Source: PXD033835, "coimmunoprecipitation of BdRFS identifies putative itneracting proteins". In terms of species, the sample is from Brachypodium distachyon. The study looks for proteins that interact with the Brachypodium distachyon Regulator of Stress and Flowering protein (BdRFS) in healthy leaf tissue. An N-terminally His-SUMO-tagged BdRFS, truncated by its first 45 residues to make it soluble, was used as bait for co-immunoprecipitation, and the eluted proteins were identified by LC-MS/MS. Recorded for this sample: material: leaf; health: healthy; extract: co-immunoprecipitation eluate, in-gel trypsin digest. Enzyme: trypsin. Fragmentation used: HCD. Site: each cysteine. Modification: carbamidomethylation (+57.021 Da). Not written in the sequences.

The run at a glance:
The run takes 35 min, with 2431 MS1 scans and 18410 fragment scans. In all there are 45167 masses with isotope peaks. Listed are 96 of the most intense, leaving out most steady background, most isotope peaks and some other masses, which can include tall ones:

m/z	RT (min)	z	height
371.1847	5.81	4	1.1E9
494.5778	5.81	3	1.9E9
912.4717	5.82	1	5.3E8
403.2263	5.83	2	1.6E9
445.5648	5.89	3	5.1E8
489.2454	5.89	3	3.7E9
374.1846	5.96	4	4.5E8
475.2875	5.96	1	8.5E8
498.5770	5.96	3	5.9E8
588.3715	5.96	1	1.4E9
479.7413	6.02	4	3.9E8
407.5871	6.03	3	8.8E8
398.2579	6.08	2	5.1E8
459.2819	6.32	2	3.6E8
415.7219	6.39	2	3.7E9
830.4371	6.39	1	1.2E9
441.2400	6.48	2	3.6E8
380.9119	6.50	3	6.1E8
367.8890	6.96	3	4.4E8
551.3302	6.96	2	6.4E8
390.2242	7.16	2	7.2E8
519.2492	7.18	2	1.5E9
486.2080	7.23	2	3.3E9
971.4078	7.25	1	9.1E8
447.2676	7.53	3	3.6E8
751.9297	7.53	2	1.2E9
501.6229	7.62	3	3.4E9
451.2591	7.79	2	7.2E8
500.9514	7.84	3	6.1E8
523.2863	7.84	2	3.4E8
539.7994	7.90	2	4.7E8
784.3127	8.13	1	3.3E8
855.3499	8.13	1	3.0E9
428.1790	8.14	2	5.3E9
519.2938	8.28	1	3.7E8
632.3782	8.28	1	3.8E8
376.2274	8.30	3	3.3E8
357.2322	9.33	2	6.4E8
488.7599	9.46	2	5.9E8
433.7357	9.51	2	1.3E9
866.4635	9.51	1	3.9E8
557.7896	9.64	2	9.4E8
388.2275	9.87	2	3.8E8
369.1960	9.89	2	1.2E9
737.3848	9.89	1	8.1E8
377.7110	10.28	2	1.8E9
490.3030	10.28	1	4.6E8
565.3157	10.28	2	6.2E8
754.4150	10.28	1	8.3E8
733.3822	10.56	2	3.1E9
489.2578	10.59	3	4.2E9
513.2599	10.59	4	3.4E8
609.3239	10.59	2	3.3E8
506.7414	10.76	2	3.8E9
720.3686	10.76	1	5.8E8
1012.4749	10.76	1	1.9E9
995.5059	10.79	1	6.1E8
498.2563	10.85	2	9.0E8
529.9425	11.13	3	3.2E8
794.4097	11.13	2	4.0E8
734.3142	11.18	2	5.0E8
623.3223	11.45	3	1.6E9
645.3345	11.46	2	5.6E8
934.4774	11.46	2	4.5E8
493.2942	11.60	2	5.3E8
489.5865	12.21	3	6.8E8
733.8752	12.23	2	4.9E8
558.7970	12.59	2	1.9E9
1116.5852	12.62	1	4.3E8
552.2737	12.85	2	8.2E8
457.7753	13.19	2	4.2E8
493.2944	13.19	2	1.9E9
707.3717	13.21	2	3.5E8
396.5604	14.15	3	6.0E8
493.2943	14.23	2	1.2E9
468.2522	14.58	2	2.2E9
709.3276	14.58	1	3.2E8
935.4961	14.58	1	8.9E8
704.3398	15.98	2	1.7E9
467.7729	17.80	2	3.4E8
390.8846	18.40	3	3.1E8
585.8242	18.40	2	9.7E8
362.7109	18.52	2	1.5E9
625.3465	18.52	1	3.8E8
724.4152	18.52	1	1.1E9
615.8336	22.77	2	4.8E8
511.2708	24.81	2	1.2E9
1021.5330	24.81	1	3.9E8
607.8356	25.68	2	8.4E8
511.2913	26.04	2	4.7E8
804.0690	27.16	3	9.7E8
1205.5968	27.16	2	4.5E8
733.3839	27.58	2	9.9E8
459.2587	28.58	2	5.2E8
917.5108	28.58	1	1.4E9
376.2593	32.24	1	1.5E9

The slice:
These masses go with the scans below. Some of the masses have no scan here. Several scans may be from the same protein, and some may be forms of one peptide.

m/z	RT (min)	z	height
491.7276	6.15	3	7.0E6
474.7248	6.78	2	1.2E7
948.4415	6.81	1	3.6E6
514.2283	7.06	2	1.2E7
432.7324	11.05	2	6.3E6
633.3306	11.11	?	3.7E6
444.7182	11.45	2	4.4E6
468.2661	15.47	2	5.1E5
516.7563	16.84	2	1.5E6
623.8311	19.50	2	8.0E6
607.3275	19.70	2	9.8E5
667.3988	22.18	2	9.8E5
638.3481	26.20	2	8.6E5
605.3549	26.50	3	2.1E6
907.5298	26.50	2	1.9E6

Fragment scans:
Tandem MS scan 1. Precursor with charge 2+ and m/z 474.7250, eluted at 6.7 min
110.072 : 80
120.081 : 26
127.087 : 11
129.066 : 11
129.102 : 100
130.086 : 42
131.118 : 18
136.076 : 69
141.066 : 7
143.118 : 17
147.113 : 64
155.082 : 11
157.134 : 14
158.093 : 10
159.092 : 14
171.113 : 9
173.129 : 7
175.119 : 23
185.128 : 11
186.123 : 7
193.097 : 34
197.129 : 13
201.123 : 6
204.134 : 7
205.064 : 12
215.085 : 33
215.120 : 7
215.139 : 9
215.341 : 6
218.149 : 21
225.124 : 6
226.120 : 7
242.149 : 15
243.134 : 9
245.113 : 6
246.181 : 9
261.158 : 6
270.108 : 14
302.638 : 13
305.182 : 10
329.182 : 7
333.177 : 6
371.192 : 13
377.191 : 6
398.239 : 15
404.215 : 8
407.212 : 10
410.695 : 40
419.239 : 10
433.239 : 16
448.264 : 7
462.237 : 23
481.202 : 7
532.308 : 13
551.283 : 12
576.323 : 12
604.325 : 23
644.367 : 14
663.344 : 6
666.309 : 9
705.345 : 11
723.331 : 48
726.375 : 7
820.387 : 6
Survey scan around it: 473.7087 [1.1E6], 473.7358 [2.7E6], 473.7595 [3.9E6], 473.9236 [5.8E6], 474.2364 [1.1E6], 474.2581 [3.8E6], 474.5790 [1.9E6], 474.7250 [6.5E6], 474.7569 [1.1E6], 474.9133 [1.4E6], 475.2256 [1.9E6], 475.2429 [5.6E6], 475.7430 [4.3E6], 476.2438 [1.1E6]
Sequence: GAPGDFAGEK (confident, 99%)
Labelled peaks: 120.081 (imm(F)), 129.066 (b2), 129.102 (y1-H2O), 130.086 (y1-NH3), 147.113 (y1), 226.120 (b3), 270.108 (internal-PGD), 333.177 (y3), 404.215 (y4), 410.695 (y8^2+), 551.283 (y5), 666.309 (y6), 723.331 (y7), 820.387 (y8)

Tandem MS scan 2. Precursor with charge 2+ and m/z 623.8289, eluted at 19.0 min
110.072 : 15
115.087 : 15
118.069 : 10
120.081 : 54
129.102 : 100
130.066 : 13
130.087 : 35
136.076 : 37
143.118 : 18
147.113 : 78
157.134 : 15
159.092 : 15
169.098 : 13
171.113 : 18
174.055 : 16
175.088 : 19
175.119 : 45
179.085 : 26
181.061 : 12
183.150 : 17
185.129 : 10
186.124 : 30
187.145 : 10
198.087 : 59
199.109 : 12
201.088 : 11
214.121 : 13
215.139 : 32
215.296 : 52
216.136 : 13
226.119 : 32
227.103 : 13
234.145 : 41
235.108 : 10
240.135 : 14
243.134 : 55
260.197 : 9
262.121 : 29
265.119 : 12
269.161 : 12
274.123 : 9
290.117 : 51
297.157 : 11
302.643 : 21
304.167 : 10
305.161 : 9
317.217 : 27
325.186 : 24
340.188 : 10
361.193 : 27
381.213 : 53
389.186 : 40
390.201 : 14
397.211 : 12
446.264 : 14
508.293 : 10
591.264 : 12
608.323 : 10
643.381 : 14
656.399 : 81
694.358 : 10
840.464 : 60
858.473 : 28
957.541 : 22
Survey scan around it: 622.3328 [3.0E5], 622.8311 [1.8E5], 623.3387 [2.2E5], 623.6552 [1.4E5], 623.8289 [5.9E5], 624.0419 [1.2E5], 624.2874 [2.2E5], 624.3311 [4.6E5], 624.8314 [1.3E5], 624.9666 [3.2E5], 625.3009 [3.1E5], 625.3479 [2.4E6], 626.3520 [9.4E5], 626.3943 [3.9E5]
Sequence: no peptide assigned

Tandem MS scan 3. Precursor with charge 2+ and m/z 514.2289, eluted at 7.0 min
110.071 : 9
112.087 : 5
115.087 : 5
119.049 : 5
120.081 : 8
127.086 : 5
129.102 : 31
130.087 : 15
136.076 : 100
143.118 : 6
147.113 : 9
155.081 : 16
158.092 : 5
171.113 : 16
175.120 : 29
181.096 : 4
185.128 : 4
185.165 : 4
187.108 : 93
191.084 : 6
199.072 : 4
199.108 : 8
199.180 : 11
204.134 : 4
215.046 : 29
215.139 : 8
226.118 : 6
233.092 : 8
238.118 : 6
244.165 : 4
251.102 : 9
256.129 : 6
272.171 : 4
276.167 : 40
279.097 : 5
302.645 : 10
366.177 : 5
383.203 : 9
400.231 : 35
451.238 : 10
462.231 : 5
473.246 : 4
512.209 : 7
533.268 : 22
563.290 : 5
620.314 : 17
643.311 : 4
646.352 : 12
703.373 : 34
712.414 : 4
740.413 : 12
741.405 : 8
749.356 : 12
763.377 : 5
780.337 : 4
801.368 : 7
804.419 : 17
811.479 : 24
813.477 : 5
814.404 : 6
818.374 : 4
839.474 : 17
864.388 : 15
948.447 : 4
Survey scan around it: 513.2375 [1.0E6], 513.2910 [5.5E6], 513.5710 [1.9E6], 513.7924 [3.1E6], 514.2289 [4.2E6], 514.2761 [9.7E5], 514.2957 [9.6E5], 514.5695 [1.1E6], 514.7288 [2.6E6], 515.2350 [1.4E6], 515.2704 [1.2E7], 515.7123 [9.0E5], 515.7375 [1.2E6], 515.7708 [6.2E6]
Sequence: unidentified

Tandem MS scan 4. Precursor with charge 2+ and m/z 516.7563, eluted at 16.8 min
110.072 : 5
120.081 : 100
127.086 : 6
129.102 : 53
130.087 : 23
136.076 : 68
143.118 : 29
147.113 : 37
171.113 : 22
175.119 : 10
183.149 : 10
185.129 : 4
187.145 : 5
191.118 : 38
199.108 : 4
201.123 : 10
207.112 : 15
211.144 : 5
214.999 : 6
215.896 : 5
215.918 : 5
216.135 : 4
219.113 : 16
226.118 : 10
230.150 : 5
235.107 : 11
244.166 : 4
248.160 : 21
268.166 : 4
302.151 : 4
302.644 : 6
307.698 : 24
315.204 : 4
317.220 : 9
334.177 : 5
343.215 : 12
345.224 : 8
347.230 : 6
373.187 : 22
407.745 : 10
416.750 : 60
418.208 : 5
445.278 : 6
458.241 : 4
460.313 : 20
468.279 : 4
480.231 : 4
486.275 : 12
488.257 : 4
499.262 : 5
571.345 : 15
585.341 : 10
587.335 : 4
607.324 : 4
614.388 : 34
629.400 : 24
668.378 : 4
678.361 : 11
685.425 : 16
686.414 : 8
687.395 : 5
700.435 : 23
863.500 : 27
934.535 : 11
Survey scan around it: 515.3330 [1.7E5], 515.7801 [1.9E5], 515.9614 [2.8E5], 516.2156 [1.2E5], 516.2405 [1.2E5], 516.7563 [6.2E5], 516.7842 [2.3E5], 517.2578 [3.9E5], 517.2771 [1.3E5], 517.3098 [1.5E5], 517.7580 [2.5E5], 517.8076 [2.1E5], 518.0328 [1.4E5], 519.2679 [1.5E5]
Sequence: no reliable match
Several fragments fit a peptide of similar m/z: VAYALAQGLK, charge 2, m/z 517.31; its peaks: 147.113 (y1), 171.113 (b2), 317.220 (y3), 334.177 (b3), 445.278 (y4), 629.400 (y6), 700.435 (y7), 863.500 (y8), 934.535 (y9)

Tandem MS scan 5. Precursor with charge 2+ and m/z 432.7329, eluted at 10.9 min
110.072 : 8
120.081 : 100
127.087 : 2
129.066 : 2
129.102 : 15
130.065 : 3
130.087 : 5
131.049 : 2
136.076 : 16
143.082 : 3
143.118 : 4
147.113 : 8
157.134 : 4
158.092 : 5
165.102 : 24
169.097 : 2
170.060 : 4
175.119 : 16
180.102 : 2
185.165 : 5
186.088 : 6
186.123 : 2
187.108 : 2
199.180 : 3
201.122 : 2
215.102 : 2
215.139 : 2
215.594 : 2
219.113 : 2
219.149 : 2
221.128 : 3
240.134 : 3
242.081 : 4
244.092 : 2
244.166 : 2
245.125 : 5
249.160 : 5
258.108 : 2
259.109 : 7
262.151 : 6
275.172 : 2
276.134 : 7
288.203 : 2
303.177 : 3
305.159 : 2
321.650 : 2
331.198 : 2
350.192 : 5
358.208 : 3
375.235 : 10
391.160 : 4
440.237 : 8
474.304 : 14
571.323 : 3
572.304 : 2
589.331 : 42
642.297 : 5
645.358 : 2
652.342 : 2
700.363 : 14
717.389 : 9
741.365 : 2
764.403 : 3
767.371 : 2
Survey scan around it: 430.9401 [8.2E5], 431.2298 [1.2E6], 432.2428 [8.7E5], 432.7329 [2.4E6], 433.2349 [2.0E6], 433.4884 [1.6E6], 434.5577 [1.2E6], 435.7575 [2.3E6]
Sequence: FQDVLSR (confident, 99%)
Labelled peaks: 120.081 (imm(F)), 158.092 (y1-NH3), 175.119 (y1), 187.108 (internal-DV-CO), 201.122 (internal-LS), 215.102 (internal-DV), 244.092 (internal-QD), 245.125 (y2-NH3), 259.109 (b2-NH3), 262.151 (y2), 276.134 (b2), 350.192 (y6-H2O^2+), 358.208 (y3-NH3), 375.235 (y3), 391.160 (b3), 474.304 (y4), 571.323 (y5-H2O), 572.304 (y5-NH3), 589.331 (y5), 700.363 (y6-NH3), 717.389 (y6)

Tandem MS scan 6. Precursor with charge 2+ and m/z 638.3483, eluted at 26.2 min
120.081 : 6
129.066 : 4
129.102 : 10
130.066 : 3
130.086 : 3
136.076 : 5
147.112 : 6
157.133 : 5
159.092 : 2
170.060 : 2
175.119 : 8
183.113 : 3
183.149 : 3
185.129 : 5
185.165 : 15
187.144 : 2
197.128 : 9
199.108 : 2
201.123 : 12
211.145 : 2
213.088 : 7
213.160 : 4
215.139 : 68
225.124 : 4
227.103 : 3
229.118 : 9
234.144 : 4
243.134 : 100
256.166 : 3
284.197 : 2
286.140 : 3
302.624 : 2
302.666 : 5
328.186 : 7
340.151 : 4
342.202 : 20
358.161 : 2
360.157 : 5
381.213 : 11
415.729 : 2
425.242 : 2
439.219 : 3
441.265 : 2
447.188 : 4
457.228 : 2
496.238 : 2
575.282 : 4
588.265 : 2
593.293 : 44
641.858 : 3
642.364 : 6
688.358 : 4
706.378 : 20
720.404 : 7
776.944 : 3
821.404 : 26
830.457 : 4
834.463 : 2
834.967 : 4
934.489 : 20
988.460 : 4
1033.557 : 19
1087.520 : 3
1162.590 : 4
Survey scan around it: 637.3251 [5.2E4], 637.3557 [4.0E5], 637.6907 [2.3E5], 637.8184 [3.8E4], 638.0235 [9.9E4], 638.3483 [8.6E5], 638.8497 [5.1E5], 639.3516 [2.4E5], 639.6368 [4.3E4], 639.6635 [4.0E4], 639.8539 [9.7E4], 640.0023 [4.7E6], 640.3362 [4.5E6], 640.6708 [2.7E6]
Sequence: IEVIDLPDFSK (confident, 99%)
Labelled peaks: 120.081 (imm(F)), 129.102 (y1-H2O), 130.086 (y1-NH3), 147.112 (y1), 183.149 (internal-LP-CO), 185.165 (internal-VI-CO), 201.123 (internal-EV-CO), 211.145 (internal-LP), 213.088 (internal-PD), 213.160 (internal-VI), 215.139 (a2), 225.124 (b2-H2O), 229.118 (internal-EV), 234.144 (y2), 243.134 (b2), 328.186 (internal-VID), 342.202 (b3), 360.157 (internal-PDF), 381.213 (y3), 447.188 (internal-PDFS), 457.228 (internal-EVID), 496.238 (y4), 575.282 (y5-H2O), 593.293 (y5), 706.378 (y6), 821.404 (y7), 934.489 (y8), 1033.557 (y9), 1162.590 (y10)

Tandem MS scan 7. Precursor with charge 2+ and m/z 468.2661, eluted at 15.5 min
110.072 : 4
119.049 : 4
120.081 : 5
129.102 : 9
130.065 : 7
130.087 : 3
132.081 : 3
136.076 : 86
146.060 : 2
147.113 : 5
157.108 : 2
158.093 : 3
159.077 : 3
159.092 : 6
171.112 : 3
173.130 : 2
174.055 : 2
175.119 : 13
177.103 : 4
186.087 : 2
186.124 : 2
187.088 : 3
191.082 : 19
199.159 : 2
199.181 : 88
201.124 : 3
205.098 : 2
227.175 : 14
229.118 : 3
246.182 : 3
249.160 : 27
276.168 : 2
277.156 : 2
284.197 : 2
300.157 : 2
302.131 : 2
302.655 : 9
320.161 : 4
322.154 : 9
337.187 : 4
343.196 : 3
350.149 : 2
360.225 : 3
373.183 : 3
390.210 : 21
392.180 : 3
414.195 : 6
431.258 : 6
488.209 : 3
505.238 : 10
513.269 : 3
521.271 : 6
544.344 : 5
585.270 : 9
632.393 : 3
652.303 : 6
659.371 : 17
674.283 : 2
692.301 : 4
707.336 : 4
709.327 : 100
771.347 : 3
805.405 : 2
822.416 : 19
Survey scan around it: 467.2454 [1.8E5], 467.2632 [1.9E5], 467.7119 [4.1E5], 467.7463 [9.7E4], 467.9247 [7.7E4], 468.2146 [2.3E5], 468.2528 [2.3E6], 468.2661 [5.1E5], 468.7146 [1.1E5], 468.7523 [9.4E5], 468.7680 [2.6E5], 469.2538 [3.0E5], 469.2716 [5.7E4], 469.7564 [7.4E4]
Sequence: LYDIANVK (confident, 99%)
Labelled peaks: 129.102 (y1-H2O), 130.087 (y1-NH3), 136.076 (imm(Y)), 147.113 (y1), 246.182 (y2), 249.160 (a2), 277.156 (b2), 300.157 (internal-DIA), 343.196 (y3-NH3), 360.225 (y3), 392.180 (b3), 414.195 (internal-DIAN), 431.258 (y4), 544.344 (y5), 659.371 (y6), 805.405 (y7-NH3)
Probable co-eluting peptide: IIGFDNTR, charge 2, m/z 468.25; its peaks: 175.119 (y1), 227.175 (b2), 276.168 (y2), 284.197 (b3), 390.210 (y3), 505.238 (y4), 652.303 (y5), 709.327 (y6)

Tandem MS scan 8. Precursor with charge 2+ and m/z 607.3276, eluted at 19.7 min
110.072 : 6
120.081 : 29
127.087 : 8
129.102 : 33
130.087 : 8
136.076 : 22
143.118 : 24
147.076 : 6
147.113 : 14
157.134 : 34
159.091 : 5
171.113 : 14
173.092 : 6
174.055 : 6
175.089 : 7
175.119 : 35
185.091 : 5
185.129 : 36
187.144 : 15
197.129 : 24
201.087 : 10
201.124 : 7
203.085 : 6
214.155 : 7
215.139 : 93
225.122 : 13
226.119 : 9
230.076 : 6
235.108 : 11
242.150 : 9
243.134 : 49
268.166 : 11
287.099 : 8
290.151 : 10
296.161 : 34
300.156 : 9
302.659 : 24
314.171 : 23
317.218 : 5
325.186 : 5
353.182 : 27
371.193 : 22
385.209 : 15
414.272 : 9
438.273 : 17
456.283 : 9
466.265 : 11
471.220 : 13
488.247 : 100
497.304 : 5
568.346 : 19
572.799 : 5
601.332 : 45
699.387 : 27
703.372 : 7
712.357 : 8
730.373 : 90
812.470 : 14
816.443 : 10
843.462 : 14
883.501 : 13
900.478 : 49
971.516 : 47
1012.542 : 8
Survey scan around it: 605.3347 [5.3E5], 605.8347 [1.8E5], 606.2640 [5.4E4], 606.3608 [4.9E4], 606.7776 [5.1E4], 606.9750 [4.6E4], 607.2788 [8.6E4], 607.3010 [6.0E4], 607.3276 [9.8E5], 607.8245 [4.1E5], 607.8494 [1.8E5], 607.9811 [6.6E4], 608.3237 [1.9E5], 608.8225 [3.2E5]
Sequence: ELAGIEIPSER (confident, 99%)
Labelled peaks: 143.118 (internal-GI-CO), 157.134 (internal-LA-CO), 171.113 (internal-GI), 175.119 (y1), 185.091 (internal-PS), 185.129 (internal-LA), 215.139 (a2), 225.122 (b2-H2O), 242.150 (internal-LAG), 243.134 (b2), 296.161 (b3-H2O), 300.156 (internal-GIE), 314.171 (b3), 353.182 (b4-H2O), 371.193 (b4), 466.265 (b5-H2O), 471.220 (y4-NH3), 488.247 (y4), 601.332 (y5), 712.357 (y6-H2O), 730.373 (y6), 843.462 (y7), 900.478 (y8), 971.516 (y9)

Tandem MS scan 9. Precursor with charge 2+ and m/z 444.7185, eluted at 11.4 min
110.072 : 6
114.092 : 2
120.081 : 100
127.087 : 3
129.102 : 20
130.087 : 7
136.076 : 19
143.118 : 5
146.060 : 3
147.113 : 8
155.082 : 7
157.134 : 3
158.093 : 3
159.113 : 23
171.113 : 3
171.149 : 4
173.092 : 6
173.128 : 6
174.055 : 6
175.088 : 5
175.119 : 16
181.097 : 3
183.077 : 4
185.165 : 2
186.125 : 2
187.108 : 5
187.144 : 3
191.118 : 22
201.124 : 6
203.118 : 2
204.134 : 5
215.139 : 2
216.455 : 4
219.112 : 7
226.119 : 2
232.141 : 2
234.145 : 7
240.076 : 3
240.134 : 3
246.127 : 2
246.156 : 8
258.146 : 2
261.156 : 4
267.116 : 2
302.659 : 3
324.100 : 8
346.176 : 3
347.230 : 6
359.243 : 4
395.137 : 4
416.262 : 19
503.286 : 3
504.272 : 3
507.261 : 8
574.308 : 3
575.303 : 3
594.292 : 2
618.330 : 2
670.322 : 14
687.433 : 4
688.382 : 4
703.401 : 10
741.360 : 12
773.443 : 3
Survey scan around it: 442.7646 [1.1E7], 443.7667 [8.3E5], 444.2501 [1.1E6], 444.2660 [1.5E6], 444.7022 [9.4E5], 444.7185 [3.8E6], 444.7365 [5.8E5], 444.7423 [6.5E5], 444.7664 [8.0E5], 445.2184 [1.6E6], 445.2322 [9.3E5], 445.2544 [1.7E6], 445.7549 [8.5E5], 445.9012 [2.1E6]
Sequence: FAYCLSK (confident, 99%)
Labelled peaks: 120.081 (imm(F)), 129.102 (y1-H2O), 130.087 (y1-NH3), 136.076 (imm(Y)), 147.113 (y1), 173.128 (internal-LS-CO), 191.118 (a2), 201.124 (internal-LS), 219.112 (b2), 234.145 (y2), 324.100 (internal-YC), 347.230 (y3), 395.137 (internal-AYC), 507.261 (y4), 670.322 (y5), 741.360 (y6)

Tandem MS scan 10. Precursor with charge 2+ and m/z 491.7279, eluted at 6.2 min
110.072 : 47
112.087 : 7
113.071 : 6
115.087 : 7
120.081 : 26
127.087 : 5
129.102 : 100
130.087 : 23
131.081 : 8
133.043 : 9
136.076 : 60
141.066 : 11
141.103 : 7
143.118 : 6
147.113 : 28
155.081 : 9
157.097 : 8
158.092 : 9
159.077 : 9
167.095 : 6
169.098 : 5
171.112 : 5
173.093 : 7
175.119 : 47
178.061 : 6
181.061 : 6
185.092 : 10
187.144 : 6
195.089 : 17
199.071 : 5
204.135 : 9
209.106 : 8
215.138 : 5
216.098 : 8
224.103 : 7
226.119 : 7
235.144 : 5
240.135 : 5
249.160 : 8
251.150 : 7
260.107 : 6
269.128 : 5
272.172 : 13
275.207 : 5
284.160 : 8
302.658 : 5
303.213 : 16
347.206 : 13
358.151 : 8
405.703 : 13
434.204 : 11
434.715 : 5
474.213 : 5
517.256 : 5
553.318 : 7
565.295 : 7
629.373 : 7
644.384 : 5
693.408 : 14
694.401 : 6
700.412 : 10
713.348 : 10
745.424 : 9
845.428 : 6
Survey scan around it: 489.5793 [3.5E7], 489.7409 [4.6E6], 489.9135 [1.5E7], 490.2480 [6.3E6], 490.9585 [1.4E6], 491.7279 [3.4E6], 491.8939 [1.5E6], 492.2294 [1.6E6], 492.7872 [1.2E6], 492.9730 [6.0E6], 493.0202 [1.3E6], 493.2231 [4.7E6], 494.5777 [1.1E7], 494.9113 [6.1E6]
Sequence: DGPCMFKK (probable, 90%)
Labelled peaks: 120.081 (imm(F)), 129.102 (y1-H2O), 130.087 (y1-NH3), 133.043 (imm(C(cam))), 147.113 (y1), 275.207 (y2), 405.703 (y6^2+), 553.318 (y4), 713.348 (y5)

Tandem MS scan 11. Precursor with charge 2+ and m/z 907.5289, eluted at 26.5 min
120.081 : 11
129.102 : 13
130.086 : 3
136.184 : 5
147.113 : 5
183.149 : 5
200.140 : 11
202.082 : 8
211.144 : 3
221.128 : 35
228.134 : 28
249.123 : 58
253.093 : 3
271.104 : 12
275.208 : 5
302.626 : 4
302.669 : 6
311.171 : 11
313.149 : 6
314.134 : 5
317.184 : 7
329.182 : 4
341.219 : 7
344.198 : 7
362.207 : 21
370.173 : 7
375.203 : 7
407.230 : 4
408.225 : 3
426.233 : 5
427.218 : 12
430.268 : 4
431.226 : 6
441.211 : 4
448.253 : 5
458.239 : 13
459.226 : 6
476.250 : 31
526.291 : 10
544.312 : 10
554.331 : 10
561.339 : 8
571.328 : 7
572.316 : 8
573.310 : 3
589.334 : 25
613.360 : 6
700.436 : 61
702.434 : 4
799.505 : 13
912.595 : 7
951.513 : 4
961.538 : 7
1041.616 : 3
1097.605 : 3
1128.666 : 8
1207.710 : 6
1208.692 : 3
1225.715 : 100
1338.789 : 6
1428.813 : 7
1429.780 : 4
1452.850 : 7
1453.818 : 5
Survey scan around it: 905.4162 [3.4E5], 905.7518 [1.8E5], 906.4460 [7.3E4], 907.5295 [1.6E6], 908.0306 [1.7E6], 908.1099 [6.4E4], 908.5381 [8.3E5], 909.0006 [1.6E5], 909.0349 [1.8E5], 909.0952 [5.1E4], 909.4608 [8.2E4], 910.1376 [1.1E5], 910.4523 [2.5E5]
Sequence: TFLNLPSEIVPNTLKK (confident, 99%)
Labelled peaks: 120.081 (imm(F)), 129.102 (y1-H2O), 130.086 (y1-NH3), 147.113 (y1), 183.149 (internal-LP-CO), 200.140 (internal-LN-CO), 211.144 (internal-LP), 221.128 (a2), 228.134 (internal-LN), 249.123 (b2), 275.208 (y2), 311.171 (internal-VPN), 313.149 (internal-PNT), 314.134 (internal-PSE), 329.182 (internal-NTL), 341.219 (internal-LNL), 344.198 (b3-H2O), 362.207 (b3), 375.203 (internal-FLN), 426.233 (internal-PNTL), 427.218 (internal-LPSE), 448.253 (a4), 458.239 (b4-H2O), 459.226 (b4-NH3), 476.250 (b4), 526.291 (internal-PSEIV), 554.331 (internal-PNTLK), 561.339 (a5), 571.328 (b5-H2O), 589.334 (b5), 613.360 (y11^2+), 700.436 (y6), 799.505 (y7), 912.595 (y8), 1128.666 (y10), 1207.710 (y11-H2O), 1208.692 (y11-NH3), 1225.715 (y11), 1338.789 (y12), 1452.850 (y13)

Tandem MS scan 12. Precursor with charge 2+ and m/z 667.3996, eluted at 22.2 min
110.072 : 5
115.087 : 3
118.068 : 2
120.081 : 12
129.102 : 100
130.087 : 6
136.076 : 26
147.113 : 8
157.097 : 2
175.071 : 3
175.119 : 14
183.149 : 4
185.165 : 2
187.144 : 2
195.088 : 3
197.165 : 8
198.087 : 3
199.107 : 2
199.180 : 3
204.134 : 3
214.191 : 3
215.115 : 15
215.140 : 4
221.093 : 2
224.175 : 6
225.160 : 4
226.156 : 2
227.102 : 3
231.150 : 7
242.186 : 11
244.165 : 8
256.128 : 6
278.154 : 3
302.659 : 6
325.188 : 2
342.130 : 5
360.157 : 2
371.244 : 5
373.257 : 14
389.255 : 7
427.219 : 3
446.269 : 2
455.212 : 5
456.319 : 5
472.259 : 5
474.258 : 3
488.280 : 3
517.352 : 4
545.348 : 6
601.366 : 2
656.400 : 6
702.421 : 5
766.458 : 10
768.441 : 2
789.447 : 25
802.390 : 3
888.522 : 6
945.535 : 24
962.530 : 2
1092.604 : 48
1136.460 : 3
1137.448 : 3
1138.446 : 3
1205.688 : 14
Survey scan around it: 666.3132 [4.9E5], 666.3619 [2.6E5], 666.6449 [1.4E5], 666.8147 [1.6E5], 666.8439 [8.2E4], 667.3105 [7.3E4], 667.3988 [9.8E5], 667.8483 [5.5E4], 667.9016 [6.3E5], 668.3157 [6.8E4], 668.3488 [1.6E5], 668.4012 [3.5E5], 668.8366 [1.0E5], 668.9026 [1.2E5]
Sequence: KLFGVSTLDVVR (confident, 99%)
Labelled peaks: 120.081 (imm(F)), 129.102 (internal-GV-CO), 157.097 (internal-GV), 175.119 (y1), 187.144 (internal-TL-CO), 214.191 (a2), 215.140 (internal-TL), 224.175 (b2-H2O), 225.160 (b2-NH3), 242.186 (b2), 371.244 (b3-H2O), 373.257 (y3), 389.255 (b3), 488.280 (y4), 517.352 (a5), 545.348 (b5), 601.366 (y5), 702.421 (y6), 789.447 (y7), 888.522 (y8), 945.535 (y9), 1092.604 (y10), 1205.688 (y11)

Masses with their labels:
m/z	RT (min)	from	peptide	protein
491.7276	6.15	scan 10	DGPCMFKK	Peptidase A1 domain-containing protein (I1IJZ5)
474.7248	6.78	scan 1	GAPGDFAGEK	Plectin/eS10 N-terminal domain-containing protein (A0A0Q3KKK7)
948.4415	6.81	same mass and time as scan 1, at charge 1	GAPGDFAGEK	Plectin/eS10 N-terminal domain-containing protein (A0A0Q3KKK7)
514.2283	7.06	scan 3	unknown	-
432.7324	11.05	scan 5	FQDVLSR	AB hydrolase-1 domain-containing protein (I1J2I2)
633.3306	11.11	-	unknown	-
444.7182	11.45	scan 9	FAYCLSK	Peptidase A1 domain-containing protein (I1IJZ5)
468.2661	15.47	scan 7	LYDIANVK	malate dehydrogenase (I1I7H2)
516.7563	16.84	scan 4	unknown	-
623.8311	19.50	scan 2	unknown	-
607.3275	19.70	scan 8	ELAGIEIPSER	Uncharacterized protein (A0A0Q3MQP5)
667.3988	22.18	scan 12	KLFGVSTLDVVR	malate dehydrogenase (I1I7H2)
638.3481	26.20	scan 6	IEVIDLPDFSK	Uncharacterized protein (A0A0Q3MQP5)
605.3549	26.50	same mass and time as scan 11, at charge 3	TFLNLPSEIVPNTLKK	Plectin/eS10 N-terminal domain-containing protein (A0A0Q3KKK7)
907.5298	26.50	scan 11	TFLNLPSEIVPNTLKK	Plectin/eS10 N-terminal domain-containing protein (A0A0Q3KKK7)

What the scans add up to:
- Scans 1 and 11: 2 peptides of Plectin/eS10 N-terminal domain-containing protein (LOC100825191, A0A0Q3KKK7). These scans cover residues 122-137 and 180-189 of its 225 residues.
- Scans 6 and 8: 2 peptides of Uncharacterized protein (LOC100823061, A0A0Q3MQP5). These scans cover residues 203-213 and 286-296 of its 299 residues.
- Scans 7 and 12: 2 peptides of malate dehydrogenase (BRADI_3g37140v3, I1I7H2). These scans cover residues 107-114 and 217-228 of its 398 residues.
- Scans 9 and 10: 2 peptides of Peptidase A1 domain-containing protein (BRADI_4g12160v3, I1IJZ5). These scans cover residues 162-169 and 235-241 of its 460 residues.